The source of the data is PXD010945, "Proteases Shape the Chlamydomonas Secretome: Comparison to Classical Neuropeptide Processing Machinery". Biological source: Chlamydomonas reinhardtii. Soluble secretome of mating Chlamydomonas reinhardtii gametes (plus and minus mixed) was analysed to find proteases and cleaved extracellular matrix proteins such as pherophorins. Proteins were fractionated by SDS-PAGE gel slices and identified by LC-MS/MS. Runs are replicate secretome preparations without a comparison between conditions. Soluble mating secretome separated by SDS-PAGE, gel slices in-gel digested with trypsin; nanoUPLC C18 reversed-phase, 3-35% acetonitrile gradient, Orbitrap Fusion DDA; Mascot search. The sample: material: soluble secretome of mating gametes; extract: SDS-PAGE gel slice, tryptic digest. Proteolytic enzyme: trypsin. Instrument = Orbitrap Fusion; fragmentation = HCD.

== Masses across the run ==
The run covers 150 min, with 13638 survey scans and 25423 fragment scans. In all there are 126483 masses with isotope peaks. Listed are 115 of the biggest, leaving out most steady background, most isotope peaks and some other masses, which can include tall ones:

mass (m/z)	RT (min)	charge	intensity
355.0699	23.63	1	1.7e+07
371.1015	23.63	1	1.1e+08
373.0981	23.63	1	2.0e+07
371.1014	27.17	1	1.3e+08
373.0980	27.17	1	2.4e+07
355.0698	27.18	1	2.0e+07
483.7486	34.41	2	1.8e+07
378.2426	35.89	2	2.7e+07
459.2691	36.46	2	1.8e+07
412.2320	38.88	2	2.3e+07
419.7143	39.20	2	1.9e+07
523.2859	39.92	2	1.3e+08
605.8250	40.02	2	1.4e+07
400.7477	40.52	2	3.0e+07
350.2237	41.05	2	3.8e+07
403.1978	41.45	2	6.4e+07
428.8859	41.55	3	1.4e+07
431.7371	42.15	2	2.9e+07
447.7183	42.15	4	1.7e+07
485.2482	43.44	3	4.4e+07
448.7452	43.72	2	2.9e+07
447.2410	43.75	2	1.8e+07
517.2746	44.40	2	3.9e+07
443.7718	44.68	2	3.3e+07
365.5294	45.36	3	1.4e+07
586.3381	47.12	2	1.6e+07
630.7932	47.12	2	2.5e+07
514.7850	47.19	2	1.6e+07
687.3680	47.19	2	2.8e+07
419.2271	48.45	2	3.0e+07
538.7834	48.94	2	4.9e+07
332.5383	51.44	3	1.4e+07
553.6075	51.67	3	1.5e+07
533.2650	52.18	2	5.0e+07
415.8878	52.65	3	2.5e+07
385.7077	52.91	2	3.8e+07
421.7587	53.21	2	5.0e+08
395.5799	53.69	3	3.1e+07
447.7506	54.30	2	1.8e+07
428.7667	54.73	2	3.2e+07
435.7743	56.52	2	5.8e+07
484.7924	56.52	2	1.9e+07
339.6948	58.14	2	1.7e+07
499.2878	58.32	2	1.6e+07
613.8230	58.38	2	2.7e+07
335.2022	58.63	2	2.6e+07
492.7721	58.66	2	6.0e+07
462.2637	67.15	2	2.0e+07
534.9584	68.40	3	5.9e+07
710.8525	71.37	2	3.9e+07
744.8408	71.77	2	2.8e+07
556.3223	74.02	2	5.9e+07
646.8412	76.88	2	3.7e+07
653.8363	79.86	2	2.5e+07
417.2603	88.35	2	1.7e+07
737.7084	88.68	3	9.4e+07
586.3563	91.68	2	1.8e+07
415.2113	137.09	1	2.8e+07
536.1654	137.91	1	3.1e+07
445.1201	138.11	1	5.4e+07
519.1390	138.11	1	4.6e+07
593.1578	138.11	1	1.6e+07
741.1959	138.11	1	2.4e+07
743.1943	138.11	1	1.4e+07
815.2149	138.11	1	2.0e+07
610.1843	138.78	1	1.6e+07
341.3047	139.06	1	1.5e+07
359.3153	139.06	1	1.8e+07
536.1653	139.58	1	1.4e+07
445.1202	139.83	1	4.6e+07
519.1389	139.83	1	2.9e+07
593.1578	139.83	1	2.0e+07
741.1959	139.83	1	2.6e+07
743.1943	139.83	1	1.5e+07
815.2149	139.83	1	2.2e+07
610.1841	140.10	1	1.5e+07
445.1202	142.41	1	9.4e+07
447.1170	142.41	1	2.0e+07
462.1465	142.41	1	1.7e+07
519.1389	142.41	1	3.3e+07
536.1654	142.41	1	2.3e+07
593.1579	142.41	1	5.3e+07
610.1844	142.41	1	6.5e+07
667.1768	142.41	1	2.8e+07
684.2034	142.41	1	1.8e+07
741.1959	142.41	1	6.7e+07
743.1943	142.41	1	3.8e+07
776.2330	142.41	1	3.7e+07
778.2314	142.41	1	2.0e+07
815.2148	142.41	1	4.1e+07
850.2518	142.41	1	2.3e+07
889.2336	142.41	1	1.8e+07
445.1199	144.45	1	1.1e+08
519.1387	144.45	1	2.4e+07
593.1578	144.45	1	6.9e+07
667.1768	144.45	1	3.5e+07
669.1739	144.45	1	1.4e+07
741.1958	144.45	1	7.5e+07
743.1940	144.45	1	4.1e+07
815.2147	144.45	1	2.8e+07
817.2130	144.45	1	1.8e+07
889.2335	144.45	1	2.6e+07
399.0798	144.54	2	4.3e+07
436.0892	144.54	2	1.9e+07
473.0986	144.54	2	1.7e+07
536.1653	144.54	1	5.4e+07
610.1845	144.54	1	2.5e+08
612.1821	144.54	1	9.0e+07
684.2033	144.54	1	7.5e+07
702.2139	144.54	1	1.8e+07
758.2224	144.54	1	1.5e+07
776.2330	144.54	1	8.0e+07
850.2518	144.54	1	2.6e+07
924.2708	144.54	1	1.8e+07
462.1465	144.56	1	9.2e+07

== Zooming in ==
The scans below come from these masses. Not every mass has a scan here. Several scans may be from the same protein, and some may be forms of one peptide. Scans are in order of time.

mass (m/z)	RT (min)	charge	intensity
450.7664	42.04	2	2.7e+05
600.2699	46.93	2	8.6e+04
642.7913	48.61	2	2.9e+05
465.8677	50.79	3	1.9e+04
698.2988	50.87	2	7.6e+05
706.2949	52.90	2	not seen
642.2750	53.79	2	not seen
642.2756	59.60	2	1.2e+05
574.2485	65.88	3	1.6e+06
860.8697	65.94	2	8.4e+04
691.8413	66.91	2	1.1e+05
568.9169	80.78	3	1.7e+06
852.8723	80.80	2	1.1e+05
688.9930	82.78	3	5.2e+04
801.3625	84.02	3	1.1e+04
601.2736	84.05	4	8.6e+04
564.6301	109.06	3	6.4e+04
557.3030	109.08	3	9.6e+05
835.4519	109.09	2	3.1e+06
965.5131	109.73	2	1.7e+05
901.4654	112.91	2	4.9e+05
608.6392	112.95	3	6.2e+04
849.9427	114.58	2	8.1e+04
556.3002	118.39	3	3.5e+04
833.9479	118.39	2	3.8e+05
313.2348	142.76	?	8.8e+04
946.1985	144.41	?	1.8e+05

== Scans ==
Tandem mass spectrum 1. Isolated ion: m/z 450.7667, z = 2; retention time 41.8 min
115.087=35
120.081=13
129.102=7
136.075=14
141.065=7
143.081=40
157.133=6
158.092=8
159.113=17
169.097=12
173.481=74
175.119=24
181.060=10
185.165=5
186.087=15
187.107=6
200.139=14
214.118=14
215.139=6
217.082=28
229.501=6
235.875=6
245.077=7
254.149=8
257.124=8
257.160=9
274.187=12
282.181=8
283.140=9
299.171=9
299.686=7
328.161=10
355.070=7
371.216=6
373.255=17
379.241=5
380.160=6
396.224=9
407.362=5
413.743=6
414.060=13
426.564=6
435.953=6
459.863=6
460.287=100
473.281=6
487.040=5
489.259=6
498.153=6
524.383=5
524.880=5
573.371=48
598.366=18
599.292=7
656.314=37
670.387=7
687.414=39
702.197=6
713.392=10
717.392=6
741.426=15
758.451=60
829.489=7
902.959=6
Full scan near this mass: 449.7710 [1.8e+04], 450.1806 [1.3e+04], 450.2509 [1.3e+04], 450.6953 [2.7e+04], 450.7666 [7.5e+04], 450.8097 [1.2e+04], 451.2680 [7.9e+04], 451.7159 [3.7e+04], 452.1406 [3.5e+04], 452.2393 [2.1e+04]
Hits: {"AAANISVVR": 0.99}
Protein: Coproporphyrinogen III oxidase isoform CPX2 (CPX2, Q4U0V8)
Fragment ions: 115.087 a2, 143.081 b2, 158.092 y1-NH3, 159.113 internal SV-CO, 169.097 internal SV-H2O, 175.119 y1, 186.087 internal AN, 187.107 internal SV, 214.118 b3, 257.124 internal AAN, 257.160 y2-NH3, 274.187 y2, 299.171 internal ANI, 328.161 b4, 371.216 y7-NH3²⁺, 373.255 y3, 460.287 y4, 573.371 y5, 670.387 y6-NH3, 687.414 y6, 741.426 y7-NH3, 758.451 y7, 829.489 y8

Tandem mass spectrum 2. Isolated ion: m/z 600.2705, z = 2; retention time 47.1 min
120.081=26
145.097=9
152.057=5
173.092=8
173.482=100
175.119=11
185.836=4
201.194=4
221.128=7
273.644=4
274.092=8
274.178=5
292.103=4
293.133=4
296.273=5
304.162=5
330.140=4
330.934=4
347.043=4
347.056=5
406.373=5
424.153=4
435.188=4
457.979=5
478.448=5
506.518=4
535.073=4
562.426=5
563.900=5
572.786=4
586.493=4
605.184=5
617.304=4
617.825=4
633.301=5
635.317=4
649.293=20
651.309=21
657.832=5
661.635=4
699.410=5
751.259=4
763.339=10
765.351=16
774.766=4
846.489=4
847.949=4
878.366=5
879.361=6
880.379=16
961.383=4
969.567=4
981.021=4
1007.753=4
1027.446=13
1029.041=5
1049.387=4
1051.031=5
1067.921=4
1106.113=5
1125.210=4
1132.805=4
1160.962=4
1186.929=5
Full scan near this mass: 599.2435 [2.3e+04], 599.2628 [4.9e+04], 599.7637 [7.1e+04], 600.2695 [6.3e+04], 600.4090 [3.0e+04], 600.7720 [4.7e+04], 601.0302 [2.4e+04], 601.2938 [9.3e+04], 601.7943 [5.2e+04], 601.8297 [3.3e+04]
Hits: {"ATFDNP[Oxidation]AYER": 0.70, "something else": 0.30}
Protein: Sedoheptulose-1,7-bisphosphatase, chloroplastic (CSBP, P46284), if the peptide is right
Fragment ions: 120.081 immonium F, 145.097 a2, 173.092 b2, 175.119 y1, 304.162 y2, 435.188 b4, 633.301 y5-H2O, 651.309 y5, 765.351 y6, 878.366 b8-H2O, 880.379 y7, 1027.446 y8

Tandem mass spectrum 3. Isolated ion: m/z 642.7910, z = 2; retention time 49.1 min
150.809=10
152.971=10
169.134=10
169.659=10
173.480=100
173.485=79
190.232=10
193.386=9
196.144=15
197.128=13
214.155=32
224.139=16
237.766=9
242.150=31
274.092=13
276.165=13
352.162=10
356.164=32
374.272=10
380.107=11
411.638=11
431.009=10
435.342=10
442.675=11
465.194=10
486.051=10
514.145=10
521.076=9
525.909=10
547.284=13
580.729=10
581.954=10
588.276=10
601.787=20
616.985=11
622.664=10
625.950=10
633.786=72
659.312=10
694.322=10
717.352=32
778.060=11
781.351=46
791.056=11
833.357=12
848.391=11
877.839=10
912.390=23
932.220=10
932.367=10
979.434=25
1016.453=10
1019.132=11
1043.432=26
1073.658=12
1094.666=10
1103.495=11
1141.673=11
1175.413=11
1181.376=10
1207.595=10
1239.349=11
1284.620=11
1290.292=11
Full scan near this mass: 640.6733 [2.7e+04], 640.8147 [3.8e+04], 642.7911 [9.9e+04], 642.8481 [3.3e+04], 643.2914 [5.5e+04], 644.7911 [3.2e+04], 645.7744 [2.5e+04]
Hits: {"QLMMSM[Oxidation]AEATR": 0.99}
Protein: a variant or close relative of Sedoheptulose-1,7-bisphosphatase, chloroplastic (CSBP, P46284)
Fragment ions: 214.155 a2, 224.139 b2-H2O, 242.150 b2, 276.165 y2, 356.164 b3-NH3, 547.284 y5, 633.786 prec-H2O²⁺, 694.322 y6, 717.352 y7-CH4SO, 781.351 y7, 848.391 y8-CH4SO, 912.390 y8, 979.434 y9-CH4SO, 1043.432 y9

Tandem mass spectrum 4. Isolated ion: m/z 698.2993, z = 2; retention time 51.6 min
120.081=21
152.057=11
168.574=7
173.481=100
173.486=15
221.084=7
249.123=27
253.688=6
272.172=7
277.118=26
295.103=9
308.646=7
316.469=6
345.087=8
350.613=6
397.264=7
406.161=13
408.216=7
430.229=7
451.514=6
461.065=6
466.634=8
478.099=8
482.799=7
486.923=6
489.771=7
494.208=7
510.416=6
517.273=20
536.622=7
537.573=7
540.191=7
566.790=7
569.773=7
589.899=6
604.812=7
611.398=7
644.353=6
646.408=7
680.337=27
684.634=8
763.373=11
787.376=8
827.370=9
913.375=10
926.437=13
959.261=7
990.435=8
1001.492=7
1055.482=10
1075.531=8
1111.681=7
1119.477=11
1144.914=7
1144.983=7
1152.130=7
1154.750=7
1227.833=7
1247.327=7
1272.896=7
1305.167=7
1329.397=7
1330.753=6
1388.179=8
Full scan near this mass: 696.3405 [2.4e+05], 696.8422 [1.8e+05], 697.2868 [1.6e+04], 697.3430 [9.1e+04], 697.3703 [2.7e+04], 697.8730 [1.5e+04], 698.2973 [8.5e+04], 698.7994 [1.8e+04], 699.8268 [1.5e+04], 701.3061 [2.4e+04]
Hits: {"FEEYM[Oxidation]YGTSPR": 0.99}
Protein: Sedoheptulose-1,7-bisphosphatase, chloroplastic (CSBP, P46284)
Fragment ions: 120.081 immonium F, 249.123 a2, 272.172 y2, 277.118 b2, 406.161 b3, 517.273 y5, 680.337 y6, 763.373 y7-CH4SO, 827.370 y7, 926.437 y8-CH4SO, 990.435 y8, 1055.482 y9-CH4SO, 1119.477 y9

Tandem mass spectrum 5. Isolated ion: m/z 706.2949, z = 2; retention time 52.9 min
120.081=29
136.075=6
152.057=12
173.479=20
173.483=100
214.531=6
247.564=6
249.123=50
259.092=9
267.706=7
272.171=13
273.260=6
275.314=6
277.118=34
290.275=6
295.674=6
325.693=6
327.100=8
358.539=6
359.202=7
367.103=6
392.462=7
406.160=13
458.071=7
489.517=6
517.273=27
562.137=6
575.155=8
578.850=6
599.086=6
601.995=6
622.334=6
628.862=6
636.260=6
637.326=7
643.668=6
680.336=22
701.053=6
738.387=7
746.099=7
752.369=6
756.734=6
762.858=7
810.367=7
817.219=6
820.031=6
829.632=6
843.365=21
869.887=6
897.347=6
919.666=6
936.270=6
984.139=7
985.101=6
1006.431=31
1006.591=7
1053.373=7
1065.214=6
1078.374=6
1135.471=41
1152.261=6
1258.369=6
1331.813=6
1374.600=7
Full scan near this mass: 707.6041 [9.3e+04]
Compared with scan 4, the neutral mass is about 15.99 Da heavier. Shared peaks include scan 4's b2, b3, y2, y5 and y6. Shifted by that mass: scan 4's y7 to 843.365, y8 to 1006.431, y9 to 1135.471.
Hits: {"FEEYM[Dioxidation]YGTSPR": 0.90}
Protein: Sedoheptulose-1,7-bisphosphatase, chloroplastic (CSBP, P46284)
Fragment ions: 120.081 immonium F, 136.075 immonium Y, 249.123 a2, 259.092 internal EE, 272.171 y2, 277.118 b2, 327.100 internal YM[Dioxidation], 359.202 y3, 406.160 b3, 517.273 y5, 680.336 y6, 843.365 y7, 1006.431 y8, 1135.471 y9

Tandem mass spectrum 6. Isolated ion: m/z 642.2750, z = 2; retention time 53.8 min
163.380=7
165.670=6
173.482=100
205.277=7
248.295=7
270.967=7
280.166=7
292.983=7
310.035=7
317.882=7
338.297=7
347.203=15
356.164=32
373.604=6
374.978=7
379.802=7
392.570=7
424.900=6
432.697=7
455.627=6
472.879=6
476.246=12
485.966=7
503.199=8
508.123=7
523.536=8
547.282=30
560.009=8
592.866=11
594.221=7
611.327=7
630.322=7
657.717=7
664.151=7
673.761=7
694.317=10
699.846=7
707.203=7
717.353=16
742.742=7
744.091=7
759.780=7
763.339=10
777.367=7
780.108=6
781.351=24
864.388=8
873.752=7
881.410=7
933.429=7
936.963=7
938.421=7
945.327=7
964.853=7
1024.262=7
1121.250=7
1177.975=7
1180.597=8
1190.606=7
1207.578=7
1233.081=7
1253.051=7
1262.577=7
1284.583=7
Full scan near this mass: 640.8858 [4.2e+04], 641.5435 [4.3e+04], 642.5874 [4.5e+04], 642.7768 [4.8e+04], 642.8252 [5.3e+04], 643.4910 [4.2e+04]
Compared with scan 3, the neutral mass is about 1.03 Da lighter. The peaks in common include that scan's y5, y6 and y7.
Hits: {"[Gln->pyro-Glu]-QLMM[Oxidation]SM[Oxidation]AEATR": 0.98}
Protein: a variant or close relative of Sedoheptulose-1,7-bisphosphatase, chloroplastic (CSBP, P46284)
Fragment ions: 347.203 y3, 356.164 b3, 476.246 y4, 503.199 b4, 547.282 y5, 630.322 y6-CH4SO, 694.317 y6, 717.353 y7-CH4SO, 763.339 y7-H2O, 781.351 y7, 864.388 y8-CH4SO

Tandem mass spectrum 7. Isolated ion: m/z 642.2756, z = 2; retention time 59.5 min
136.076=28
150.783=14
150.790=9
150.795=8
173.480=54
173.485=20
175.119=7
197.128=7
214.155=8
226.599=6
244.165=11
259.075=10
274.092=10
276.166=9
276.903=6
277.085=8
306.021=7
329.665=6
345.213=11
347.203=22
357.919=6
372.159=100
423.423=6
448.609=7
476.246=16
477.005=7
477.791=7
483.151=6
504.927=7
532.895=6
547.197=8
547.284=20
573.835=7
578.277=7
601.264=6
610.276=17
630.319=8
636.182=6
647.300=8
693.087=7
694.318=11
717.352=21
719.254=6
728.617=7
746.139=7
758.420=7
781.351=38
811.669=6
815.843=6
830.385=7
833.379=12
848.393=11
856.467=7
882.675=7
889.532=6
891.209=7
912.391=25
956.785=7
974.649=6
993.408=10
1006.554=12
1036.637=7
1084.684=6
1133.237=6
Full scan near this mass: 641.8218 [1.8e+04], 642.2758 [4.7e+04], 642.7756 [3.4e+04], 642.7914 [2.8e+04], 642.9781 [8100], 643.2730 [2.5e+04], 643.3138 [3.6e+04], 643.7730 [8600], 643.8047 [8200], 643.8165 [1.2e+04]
Same precursor as scan 6, but 6 min later. A modification may sit on another residue here, which would move the fragments between the two sites. The peaks in common include scan 6's y3, y4, y5, y6 and y7.
Hits: {"[Gln->pyro-Glu]-QLM[Oxidation]MSM[Oxidation]AEATR": 0.99}
Protein: a variant or close relative of Sedoheptulose-1,7-bisphosphatase, chloroplastic (CSBP, P46284)
Fragment ions: 175.119 y1, 197.128 a2, 276.166 y2, 347.203 y3, 372.159 b3, 476.246 y4, 547.284 y5, 610.276 prec-CH4SO²⁺, 630.319 y6-CH4SO, 694.318 y6, 717.352 y7-CH4SO, 719.254 b6-H2O, 781.351 y7, 848.393 y8-CH4SO, 912.391 y8

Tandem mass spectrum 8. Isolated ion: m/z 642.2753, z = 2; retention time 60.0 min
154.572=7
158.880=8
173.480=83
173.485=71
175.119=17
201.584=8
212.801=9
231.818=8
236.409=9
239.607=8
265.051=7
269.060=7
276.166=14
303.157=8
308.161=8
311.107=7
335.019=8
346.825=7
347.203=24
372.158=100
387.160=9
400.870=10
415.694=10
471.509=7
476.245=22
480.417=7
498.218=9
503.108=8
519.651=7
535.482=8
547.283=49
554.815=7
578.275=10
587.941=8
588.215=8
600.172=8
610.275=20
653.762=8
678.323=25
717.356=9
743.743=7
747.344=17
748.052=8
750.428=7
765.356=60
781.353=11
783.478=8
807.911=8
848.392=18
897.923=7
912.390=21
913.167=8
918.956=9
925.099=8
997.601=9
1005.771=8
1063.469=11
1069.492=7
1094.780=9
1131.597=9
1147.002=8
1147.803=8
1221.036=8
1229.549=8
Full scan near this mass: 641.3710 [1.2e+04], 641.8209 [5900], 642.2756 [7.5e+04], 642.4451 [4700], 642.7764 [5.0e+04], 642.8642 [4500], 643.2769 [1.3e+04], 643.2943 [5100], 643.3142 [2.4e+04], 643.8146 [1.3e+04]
Same precursor as scan 6, but 6 min later. A modification may sit on another residue here, which would move the fragments between the two sites. Recurring here: scan 6's y3, y4 and y5.
Hits: {"[Gln->pyro-Glu]-QLM[Oxidation]M[Oxidation]SMAEATR": 0.99}
Protein: a variant or close relative of Sedoheptulose-1,7-bisphosphatase, chloroplastic (CSBP, P46284)
Fragment ions: 175.119 y1, 276.166 y2, 308.161 b3-CH4SO, 347.203 y3, 372.158 b3, 476.245 y4, 547.283 y5, 588.215 b5-H2O, 610.275 prec-CH4SO²⁺, 678.323 y6, 747.344 y7-H2O, 765.356 y7, 848.392 y8-CH4SO, 912.390 y8

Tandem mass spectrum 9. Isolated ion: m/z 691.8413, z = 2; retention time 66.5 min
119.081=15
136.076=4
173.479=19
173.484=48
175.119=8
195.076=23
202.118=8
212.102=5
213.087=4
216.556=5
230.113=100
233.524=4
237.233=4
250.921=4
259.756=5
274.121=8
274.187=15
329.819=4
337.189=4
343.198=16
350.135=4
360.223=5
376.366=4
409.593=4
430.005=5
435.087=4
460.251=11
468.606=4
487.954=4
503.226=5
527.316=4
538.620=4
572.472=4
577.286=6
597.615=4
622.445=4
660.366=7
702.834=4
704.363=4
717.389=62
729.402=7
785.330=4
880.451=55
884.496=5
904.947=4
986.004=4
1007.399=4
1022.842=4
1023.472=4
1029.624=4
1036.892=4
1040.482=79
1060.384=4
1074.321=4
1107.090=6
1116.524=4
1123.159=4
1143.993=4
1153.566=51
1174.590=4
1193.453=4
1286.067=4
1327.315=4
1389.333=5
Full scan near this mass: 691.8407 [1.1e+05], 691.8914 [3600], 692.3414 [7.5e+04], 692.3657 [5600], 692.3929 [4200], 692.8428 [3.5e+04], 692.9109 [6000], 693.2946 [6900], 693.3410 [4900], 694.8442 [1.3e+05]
Hits: {"TQIC[Carbamidomethyl]YGSIGEVR": 0.99}
Protein: Sedoheptulose-1,7-bisphosphatase, chloroplastic (CSBP, P46284)
Fragment ions: 136.076 immonium Y, 175.119 y1, 202.118 a2, 212.102 b2-H2O, 213.087 b2-NH3, 230.113 b2, 274.121 internal IC[Carbamidomethyl], 274.187 y2, 343.198 b3, 460.251 y4, 503.226 b4, 577.286 y10²⁺, 660.366 y6, 717.389 y7, 880.451 y8, 1040.482 y9, 1153.566 y10

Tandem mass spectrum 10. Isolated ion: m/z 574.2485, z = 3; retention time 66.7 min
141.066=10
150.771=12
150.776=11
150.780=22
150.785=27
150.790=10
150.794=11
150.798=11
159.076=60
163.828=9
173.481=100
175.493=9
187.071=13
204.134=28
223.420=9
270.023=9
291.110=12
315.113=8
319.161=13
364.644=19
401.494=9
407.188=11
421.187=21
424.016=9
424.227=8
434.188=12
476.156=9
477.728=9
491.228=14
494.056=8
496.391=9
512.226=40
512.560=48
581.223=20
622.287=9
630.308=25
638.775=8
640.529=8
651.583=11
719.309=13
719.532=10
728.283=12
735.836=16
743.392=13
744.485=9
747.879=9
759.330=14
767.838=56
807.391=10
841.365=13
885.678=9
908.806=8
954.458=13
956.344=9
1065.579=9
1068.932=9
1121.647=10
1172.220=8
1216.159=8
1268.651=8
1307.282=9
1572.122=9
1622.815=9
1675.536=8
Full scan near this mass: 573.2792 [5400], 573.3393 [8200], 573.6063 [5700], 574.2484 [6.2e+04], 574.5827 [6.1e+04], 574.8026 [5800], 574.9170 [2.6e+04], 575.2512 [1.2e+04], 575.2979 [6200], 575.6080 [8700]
Hits: {"DAPGC[Carbamidomethyl]HEFLLM[Oxidation]DDGK": 0.99}
Protein: Sedoheptulose-1,7-bisphosphatase, chloroplastic (CSBP, P46284)
Fragment ions: 159.076 a2, 187.071 b2, 204.134 y2, 315.113 internal PGC[Carbamidomethyl], 319.161 y3, 434.188 y4, 512.226 y13³⁺, 512.560 y13³⁺ M+1, 581.223 y5, 630.308 y6-CH4SO, 719.309 y12²⁺, 728.283 internal PGC[Carbamidomethyl]HEF, 735.836 y13-CH4SO²⁺, 743.392 y7-CH4SO, 759.330 y13-NH3²⁺, 767.838 y13²⁺, 807.391 y7, 954.458 y8

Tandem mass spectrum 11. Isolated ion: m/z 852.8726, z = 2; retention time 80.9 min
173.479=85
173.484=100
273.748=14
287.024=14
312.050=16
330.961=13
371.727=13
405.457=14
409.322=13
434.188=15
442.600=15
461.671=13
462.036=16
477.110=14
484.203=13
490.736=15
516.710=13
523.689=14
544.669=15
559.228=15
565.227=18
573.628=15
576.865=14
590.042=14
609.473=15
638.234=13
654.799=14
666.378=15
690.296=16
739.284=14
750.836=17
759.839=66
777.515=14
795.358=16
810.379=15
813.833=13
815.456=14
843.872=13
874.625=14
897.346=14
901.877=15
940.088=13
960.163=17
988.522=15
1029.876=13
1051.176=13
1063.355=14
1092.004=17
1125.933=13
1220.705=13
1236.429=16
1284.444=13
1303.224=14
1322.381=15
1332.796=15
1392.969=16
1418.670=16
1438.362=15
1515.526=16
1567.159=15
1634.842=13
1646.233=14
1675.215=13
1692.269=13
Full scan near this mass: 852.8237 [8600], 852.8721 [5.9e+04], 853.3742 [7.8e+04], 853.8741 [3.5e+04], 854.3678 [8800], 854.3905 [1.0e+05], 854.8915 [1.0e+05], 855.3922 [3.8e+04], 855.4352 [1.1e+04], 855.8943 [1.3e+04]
Relative to scan 10, the neutral mass is about 15.99 Da lighter. The peaks in common include that scan's y4. Moved by the same mass, divided by the ion's charge: scan 10's y5 to 565.227, y13²⁺ to 759.839.
Hits: {"DAPGC[Carbamidomethyl]HEFLLMDDGK": 0.90}
Protein: Sedoheptulose-1,7-bisphosphatase, chloroplastic (CSBP, P46284)
Fragment ions: 434.188 y4, 565.227 y5, 638.234 b6, 750.836 y13-H2O²⁺, 759.839 y13²⁺, 795.358 y14²⁺, 843.872 prec-H2O²⁺

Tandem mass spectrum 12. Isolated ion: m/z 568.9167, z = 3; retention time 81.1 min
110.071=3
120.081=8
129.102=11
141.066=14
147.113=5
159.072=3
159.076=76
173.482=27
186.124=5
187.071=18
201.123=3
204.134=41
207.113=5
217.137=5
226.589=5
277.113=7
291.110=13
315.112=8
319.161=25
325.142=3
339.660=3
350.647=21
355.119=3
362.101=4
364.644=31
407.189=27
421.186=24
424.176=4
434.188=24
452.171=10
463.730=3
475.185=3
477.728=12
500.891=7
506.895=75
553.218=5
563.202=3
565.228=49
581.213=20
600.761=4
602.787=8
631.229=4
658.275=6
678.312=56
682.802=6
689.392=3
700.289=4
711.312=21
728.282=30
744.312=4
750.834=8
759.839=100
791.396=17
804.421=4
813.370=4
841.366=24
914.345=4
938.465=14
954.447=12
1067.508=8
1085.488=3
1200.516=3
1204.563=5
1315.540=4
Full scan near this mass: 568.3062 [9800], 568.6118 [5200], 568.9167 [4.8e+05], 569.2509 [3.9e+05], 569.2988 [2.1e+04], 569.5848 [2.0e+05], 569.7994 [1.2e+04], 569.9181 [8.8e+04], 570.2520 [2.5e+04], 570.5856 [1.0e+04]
The same neutral mass as scan 11, in a different charge state and at about the same time. Recurring here: that scan's y4, y5 and y13²⁺.
Hits: {"DAPGC[Carbamidomethyl]HEFLLMDDGK": 0.99}
Protein: Sedoheptulose-1,7-bisphosphatase, chloroplastic (CSBP, P46284)
Fragment ions: 110.071 immonium H, 120.081 immonium F, 129.102 y1-H2O, 147.113 y1, 159.076 a2, 186.124 y2-H2O, 187.071 b2, 204.134 y2, 315.112 internal PGC[Carbamidomethyl], 319.161 y3, 339.660 y6²⁺, 355.119 internal GC[Carbamidomethyl]H, 362.101 internal MDD, 434.188 y4, 452.171 internal PGC[Carbamidomethyl]H, 475.185 internal LMDD, 506.895 y13³⁺, 565.228 y5, 581.213 internal PGC[Carbamidomethyl]HE, 602.787 y10²⁺, 678.312 y6, 682.802 y11²⁺, 711.312 y12²⁺, 728.282 internal PGC[Carbamidomethyl]HEF, 750.834 y13-H2O²⁺, 759.839 y13²⁺, 791.396 y7, 914.345 b8, 938.465 y8, 1067.508 y9, 1204.563 y10

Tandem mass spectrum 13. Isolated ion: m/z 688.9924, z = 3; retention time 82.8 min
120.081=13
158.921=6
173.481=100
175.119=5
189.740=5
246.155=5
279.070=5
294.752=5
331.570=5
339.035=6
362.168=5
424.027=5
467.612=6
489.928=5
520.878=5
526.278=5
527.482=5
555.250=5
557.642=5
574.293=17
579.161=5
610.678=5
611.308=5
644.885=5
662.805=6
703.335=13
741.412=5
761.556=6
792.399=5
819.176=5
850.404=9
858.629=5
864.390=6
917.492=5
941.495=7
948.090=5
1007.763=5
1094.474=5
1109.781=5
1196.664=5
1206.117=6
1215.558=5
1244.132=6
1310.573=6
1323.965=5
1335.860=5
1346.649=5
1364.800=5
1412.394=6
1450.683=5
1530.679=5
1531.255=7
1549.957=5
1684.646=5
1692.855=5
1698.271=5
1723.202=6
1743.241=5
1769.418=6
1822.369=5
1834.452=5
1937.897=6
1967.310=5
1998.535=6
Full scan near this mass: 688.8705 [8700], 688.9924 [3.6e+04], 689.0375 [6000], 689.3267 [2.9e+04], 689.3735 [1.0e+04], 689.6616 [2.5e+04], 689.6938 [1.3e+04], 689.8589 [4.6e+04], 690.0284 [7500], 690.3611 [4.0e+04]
Hits: none found

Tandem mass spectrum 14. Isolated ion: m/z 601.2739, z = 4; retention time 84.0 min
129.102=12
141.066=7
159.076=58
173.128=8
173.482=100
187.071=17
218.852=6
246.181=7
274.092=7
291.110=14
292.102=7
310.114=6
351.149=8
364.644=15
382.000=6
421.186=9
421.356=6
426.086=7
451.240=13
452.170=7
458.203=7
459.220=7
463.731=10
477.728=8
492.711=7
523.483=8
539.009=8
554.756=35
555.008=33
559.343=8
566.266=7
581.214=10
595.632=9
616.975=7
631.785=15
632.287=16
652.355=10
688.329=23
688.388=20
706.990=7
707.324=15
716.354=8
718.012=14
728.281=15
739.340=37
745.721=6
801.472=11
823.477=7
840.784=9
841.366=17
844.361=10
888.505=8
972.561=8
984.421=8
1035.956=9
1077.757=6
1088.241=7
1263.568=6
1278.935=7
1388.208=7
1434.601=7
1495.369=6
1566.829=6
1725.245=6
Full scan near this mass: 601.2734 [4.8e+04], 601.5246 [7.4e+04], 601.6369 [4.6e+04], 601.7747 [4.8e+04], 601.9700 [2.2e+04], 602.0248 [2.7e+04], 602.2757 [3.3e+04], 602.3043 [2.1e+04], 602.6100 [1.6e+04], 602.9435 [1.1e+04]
Relative to scan 12, this peptide measures about 697.34 Da heavier. The peaks in common include that scan's b2. Moved by the same mass, divided by the ion's charge: that scan's y6²⁺ to 688.329 (y11²⁺ here), y13³⁺ to 739.340 (y18³⁺ here).
Hits: {"DAPGC[Carbamidomethyl]HEFLLMDDGKWM[Oxidation]HVK": 0.90}
Protein: Sedoheptulose-1,7-bisphosphatase, chloroplastic (CSBP, P46284)
Fragment ions: 129.102 y1-H2O, 159.076 a2, 187.071 b2, 246.181 y2, 451.240 y7²⁺, 452.170 internal PGC[Carbamidomethyl]H, 459.220 y11³⁺, 554.756 y18⁴⁺, 555.008 y18⁴⁺ M+1, 566.266 y9²⁺, 581.214 internal PGC[Carbamidomethyl]HE, 631.785 y10²⁺, 632.287 y10²⁺ M+1, 652.355 y5-CH4SO, 688.329 y11²⁺, 706.990 y17³⁺, 707.324 y17³⁺ M+1, 716.354 y5, 728.281 internal PGC[Carbamidomethyl]HEF, 739.340 y18³⁺
Probably co-isolated: M[Oxidation]SHISTGGGASLELLEGK, charge 3, m/z 601.64; its peaks: 559.343 y5, 688.388 y6, 801.472 y7, 844.361 b9, 888.505 y8

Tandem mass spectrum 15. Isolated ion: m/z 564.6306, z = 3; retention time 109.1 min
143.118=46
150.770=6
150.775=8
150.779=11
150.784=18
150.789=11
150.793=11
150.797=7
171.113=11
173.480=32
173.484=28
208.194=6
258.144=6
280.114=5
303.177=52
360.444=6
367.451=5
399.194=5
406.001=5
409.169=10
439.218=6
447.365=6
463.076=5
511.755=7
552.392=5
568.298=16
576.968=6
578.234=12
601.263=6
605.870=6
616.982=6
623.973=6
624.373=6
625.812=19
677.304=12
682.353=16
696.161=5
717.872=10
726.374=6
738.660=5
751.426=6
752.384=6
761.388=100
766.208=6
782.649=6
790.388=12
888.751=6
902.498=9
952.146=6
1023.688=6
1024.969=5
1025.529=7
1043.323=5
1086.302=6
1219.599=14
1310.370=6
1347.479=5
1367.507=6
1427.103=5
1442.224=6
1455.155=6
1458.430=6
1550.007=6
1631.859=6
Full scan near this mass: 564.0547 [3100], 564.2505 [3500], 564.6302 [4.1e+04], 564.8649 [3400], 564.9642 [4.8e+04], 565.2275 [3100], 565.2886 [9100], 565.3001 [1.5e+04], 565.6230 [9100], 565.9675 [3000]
Hits: unidentified

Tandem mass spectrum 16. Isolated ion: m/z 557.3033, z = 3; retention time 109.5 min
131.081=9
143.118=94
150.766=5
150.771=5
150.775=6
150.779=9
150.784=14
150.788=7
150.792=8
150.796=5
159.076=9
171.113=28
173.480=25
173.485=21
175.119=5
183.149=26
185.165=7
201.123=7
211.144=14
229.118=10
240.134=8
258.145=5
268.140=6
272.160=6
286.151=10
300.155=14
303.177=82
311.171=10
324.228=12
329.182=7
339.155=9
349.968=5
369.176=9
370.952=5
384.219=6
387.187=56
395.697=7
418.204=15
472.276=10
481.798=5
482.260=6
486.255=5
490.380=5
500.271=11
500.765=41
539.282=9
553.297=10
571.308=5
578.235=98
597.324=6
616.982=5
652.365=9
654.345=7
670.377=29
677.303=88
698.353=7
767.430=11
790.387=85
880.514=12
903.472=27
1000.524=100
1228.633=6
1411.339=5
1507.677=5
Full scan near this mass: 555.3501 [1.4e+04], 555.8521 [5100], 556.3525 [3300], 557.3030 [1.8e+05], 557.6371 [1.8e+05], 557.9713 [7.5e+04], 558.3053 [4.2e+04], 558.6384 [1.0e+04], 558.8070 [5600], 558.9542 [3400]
Hits: {"AVSALDIPILVC[Carbamidomethyl]DQR": 0.99}
Protein: Sedoheptulose-1,7-bisphosphatase, chloroplastic (CSBP, P46284)
Fragment ions: 131.081 internal SA-CO, 143.118 a2, 159.076 internal SA, 171.113 b2, 175.119 y1, 183.149 internal IP-CO, 201.123 internal LD-CO, 211.144 internal IP, 229.118 internal LD, 240.134 b3-H2O, 258.145 b3, 272.160 internal SAL, 286.151 y2-NH3, 300.155 internal ALD, 303.177 y2, 311.171 b4-H2O, 324.228 internal IPI, 329.182 b4, 339.155 y5²⁺, 387.187 y6-NH3²⁺, 395.697 y6²⁺, 418.204 y3, 500.765 y8²⁺, 539.282 b6-H2O, 578.235 y4, 652.365 b7-H2O, 670.377 b7, 677.303 y5, 698.353 internal PILVC[Carbamidomethyl]D, 767.430 b8, 790.387 y6, 880.514 b9, 903.472 y7, 1000.524 y8, 1228.633 y10

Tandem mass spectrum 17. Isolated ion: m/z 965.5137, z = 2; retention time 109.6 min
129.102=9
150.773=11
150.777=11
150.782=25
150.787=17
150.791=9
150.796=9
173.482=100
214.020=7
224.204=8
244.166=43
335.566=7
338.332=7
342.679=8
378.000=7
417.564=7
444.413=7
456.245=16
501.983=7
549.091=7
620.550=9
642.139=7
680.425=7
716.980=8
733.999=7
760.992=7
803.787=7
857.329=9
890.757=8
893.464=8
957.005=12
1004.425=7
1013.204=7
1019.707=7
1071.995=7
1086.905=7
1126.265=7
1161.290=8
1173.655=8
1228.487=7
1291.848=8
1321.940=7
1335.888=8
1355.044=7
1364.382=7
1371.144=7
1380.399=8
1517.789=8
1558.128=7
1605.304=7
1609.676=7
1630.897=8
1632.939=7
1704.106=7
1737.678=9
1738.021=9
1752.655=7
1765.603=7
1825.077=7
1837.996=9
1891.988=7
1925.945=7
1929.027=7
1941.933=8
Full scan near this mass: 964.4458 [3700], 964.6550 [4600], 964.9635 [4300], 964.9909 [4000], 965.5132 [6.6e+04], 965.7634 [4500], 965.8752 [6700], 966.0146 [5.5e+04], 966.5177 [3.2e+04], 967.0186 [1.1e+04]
Hits: {"KIGDSLAEFLVEATPDPK": 0.60, "something else": 0.40}
Protein: Sedoheptulose-1,7-bisphosphatase, chloroplastic (CSBP, P46284), if the peptide is right
Fragment ions: 129.102 y1-H2O, 244.166 y2, 456.245 y4, 957.005 prec-NH3²⁺, 1173.655 b11

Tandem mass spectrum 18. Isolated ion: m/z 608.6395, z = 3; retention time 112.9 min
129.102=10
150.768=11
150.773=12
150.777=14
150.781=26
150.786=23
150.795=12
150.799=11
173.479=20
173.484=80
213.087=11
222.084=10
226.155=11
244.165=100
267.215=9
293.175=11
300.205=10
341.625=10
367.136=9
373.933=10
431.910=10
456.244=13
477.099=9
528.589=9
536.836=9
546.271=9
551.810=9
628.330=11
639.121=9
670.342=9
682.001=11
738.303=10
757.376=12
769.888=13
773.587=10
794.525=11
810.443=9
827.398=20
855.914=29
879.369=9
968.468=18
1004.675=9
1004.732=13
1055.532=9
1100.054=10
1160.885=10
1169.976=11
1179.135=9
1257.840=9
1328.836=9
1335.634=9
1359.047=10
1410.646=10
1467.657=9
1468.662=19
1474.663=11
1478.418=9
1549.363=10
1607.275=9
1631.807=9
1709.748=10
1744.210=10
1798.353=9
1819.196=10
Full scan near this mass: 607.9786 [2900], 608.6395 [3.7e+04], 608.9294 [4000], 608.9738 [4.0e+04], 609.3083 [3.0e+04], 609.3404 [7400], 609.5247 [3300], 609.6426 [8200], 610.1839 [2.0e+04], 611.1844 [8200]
Hits: {"IGDSLAEFLVEATPDPK and a sodium ion in place of a proton (+21.982 Da), position not fixed by the fragments": 0.90}
Protein: Sedoheptulose-1,7-bisphosphatase, chloroplastic (CSBP, P46284)
Fragment ions: 129.102 y1-H2O, 226.155 y2-H2O, 244.165 y2, 456.244 y4, 628.330 y6, 757.376 y7, 769.888 y14²⁺, 827.398 y15²⁺, 855.914 y16²⁺, 968.468 b9

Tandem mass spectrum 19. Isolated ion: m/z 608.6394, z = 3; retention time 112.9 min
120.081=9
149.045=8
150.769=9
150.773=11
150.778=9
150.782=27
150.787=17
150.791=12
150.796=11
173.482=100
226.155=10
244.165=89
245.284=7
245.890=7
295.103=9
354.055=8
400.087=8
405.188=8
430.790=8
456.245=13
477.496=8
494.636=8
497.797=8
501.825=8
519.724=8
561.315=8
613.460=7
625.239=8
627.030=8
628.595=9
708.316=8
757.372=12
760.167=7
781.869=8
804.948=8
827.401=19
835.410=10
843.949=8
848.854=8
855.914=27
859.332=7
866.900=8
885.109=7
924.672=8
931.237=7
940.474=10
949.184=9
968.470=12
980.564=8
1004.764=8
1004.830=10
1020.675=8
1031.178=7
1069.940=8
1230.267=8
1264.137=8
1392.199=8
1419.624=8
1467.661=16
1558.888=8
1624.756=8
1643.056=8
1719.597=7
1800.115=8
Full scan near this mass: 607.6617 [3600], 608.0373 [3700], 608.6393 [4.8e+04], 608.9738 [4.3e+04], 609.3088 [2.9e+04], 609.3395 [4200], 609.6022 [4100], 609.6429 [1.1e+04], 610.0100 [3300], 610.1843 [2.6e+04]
Hits: {"IGDSLAEFLVEATPDPK with a sodium ion in place of a proton (+21.982 Da); the site is not settled": 0.40, "something else": 0.60}
Protein: Sedoheptulose-1,7-bisphosphatase, chloroplastic (CSBP, P46284), if the peptide is right
Fragment ions: 120.081 immonium F, 226.155 y2-H2O, 244.165 y2, 456.245 y4, 708.316 b7, 757.372 y7, 827.401 y15²⁺, 855.914 y16²⁺, 940.474 a9, 968.470 b9

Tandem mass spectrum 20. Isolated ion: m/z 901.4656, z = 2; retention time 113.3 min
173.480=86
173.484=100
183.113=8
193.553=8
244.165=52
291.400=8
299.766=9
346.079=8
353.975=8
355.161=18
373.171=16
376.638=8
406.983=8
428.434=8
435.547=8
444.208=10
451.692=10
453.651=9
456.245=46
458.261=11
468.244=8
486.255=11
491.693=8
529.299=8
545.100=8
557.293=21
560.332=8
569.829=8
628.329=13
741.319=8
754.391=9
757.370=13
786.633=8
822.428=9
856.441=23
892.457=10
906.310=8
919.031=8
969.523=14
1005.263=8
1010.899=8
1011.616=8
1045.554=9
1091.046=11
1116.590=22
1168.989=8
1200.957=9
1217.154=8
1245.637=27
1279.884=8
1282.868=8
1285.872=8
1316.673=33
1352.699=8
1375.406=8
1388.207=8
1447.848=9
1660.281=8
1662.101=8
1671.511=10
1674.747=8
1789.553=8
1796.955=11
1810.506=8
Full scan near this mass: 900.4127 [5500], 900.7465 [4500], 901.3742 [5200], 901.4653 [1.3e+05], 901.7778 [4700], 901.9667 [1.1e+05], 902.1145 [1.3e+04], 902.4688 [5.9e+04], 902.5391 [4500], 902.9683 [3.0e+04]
Compared with scan 18, the neutral mass is about 21.98 Da lighter. Shared peaks include that scan's y2, y4, y6 and y7.
Hits: {"IGDSLAEFLVEATPDPK": 0.99}
Protein: Sedoheptulose-1,7-bisphosphatase, chloroplastic (CSBP, P46284)
Fragment ions: 244.165 y2, 355.161 b4-H2O, 373.171 b4, 456.245 y4, 458.261 a5, 468.244 b5-H2O, 486.255 b5, 529.299 a6, 557.293 b6, 628.329 y6, 757.370 y7, 856.441 y8, 892.457 prec-H2O²⁺, 969.523 y9, 1045.554 b10, 1116.590 y10, 1245.637 b12, 1316.673 y12

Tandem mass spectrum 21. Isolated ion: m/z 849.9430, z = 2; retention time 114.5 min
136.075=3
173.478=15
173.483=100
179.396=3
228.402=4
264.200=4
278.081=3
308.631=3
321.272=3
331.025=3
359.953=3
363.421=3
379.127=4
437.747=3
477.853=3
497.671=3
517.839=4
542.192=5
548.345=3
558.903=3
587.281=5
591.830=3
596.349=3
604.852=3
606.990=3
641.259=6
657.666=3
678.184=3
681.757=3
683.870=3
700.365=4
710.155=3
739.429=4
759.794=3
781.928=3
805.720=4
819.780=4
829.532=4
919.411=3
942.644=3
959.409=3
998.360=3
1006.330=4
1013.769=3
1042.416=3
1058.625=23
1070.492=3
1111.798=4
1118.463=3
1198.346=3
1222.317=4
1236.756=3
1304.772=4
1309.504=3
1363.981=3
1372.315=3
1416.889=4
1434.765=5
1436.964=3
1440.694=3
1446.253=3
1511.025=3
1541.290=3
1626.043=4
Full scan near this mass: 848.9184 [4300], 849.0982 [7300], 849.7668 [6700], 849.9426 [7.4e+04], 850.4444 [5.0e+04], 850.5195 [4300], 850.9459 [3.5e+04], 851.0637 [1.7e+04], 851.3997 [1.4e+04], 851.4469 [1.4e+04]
Hits: {"YTGGM[Dioxidation]VPDVFQIIVK": 0.40, "something else": 0.60}
Protein: a variant or close relative of Sedoheptulose-1,7-bisphosphatase, chloroplastic (CSBP, P46284), if the peptide is right
Fragment ions: 136.075 immonium Y, 542.192 b5, 641.259 b6, 829.532 y7-NH3, 1058.625 y9, 1434.765 y13

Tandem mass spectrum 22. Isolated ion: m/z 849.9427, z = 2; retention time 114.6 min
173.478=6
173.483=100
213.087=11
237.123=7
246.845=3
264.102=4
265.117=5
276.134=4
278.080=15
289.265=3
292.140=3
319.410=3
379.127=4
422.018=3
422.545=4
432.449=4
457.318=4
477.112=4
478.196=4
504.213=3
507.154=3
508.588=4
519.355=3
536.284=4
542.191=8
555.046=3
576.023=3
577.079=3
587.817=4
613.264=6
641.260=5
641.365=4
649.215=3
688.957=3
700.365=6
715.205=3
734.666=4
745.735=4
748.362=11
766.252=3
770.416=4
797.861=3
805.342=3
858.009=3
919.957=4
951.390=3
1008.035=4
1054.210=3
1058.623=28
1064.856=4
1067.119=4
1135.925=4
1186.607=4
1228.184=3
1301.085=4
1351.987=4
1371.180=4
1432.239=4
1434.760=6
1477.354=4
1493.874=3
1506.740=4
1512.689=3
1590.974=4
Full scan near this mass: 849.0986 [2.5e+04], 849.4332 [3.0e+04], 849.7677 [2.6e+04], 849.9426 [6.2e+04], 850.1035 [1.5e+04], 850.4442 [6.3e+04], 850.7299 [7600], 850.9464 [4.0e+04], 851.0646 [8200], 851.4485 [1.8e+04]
Hits: {"YTGGM[Dioxidation]VPDVFQIIVK": 0.25, "something else": 0.75}
Protein: a variant or close relative of Sedoheptulose-1,7-bisphosphatase, chloroplastic (CSBP, P46284), if the peptide is right
Fragment ions: 237.123 a2, 265.117 b2, 542.191 b5, 613.264 a6, 641.260 b6, 1058.623 y9, 1434.760 y13

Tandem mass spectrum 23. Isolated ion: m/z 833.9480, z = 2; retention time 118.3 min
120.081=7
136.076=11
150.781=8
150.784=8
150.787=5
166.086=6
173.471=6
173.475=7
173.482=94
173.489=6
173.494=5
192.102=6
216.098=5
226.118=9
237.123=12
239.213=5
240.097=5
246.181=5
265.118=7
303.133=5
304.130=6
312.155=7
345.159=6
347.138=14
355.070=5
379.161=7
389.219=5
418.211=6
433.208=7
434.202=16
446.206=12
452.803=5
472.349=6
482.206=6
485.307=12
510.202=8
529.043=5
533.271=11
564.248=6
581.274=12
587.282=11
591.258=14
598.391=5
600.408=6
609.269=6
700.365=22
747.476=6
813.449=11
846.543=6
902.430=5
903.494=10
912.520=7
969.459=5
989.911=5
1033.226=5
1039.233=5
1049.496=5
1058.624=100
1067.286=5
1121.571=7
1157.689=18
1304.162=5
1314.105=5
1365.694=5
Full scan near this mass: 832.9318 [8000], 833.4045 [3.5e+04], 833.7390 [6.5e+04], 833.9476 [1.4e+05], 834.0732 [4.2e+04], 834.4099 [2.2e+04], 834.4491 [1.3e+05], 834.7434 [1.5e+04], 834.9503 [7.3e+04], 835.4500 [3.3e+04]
Hits: {"YTGGMVPDVFQIIVK": 0.99}
Protein: a variant or close relative of Sedoheptulose-1,7-bisphosphatase, chloroplastic (CSBP, P46284)
Fragment ions: 120.081 immonium F, 136.076 immonium Y, 216.098 internal TGG, 237.123 a2, 246.181 y2, 265.118 b2, 304.130 b3-H2O, 312.155 internal VPD, 345.159 internal GGMV, 347.138 internal TGGM, 379.161 b4, 389.219 internal FQI, 472.349 y4, 482.206 a5, 510.202 b5, 581.274 a6, 587.282 internal PDVFQ, 591.258 b6-H2O, 600.408 y5, 609.269 b6, 700.365 internal PDVFQI, 747.476 y6, 846.543 y7, 1058.624 y9, 1157.689 y10

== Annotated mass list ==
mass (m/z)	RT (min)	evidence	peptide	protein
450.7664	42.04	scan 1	AAANISVVR	CPX2
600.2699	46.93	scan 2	ATFDNP[Oxidation]AYER (uncertain)	CSBP, if the peptide is right
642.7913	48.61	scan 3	QLMMSM[Oxidation]AEATR	a variant or close relative of CSBP
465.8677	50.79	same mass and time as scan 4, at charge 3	FEEYM[Oxidation]YGTSPR	CSBP
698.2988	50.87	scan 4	FEEYM[Oxidation]YGTSPR	CSBP
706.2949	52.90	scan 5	FEEYM[Dioxidation]YGTSPR	CSBP
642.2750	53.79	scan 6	[Gln->pyro-Glu]-QLMM[Oxidation]SM[Oxidation]AEATR	a variant or close relative of CSBP
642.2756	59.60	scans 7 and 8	[Gln->pyro-Glu]-QLM[Oxidation]M[Oxidation]SMAEATR	a variant or close relative of CSBP
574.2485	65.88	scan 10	DAPGC[Carbamidomethyl]HEFLLM[Oxidation]DDGK	CSBP
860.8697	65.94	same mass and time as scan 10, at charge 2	DAPGC[Carbamidomethyl]HEFLLM[Oxidation]DDGK	CSBP
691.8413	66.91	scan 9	TQIC[Carbamidomethyl]YGSIGEVR	CSBP
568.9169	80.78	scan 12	DAPGC[Carbamidomethyl]HEFLLMDDGK	CSBP
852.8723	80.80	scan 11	DAPGC[Carbamidomethyl]HEFLLMDDGK	CSBP
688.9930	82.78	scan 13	not assigned	-
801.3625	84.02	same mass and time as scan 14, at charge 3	DAPGC[Carbamidomethyl]HEFLLMDDGKWM[Oxidation]HVK	CSBP
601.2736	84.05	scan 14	DAPGC[Carbamidomethyl]HEFLLMDDGKWM[Oxidation]HVK	CSBP
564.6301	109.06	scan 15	not assigned	-
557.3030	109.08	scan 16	AVSALDIPILVC[Carbamidomethyl]DQR	CSBP
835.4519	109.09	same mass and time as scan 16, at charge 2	AVSALDIPILVC[Carbamidomethyl]DQR	CSBP
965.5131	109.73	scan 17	KIGDSLAEFLVEATPDPK (uncertain)	CSBP, if the peptide is right
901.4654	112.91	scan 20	IGDSLAEFLVEATPDPK	CSBP
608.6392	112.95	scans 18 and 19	IGDSLAEFLVEATPDPK with a sodium ion in place of a proton (+21.982 Da); the site is not settled	CSBP
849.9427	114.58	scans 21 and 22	YTGGM[Dioxidation]VPDVFQIIVK (only a guess)	a variant or close relative of CSBP, if the peptide is right
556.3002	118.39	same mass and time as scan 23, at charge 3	YTGGMVPDVFQIIVK	a variant or close relative of CSBP
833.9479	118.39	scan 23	YTGGMVPDVFQIIVK	a variant or close relative of CSBP
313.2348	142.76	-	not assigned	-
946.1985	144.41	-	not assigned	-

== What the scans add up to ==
- Scans 3, 4, 5, 6, 7, 8, 9, 10, 11, 12, 14, 16, 18, 20 and 23: 8 peptides of Sedoheptulose-1,7-bisphosphatase, chloroplastic (CSBP, P46284) or of its close relatives. Scans 2, 17, 19, 21 and 22 may belong here too.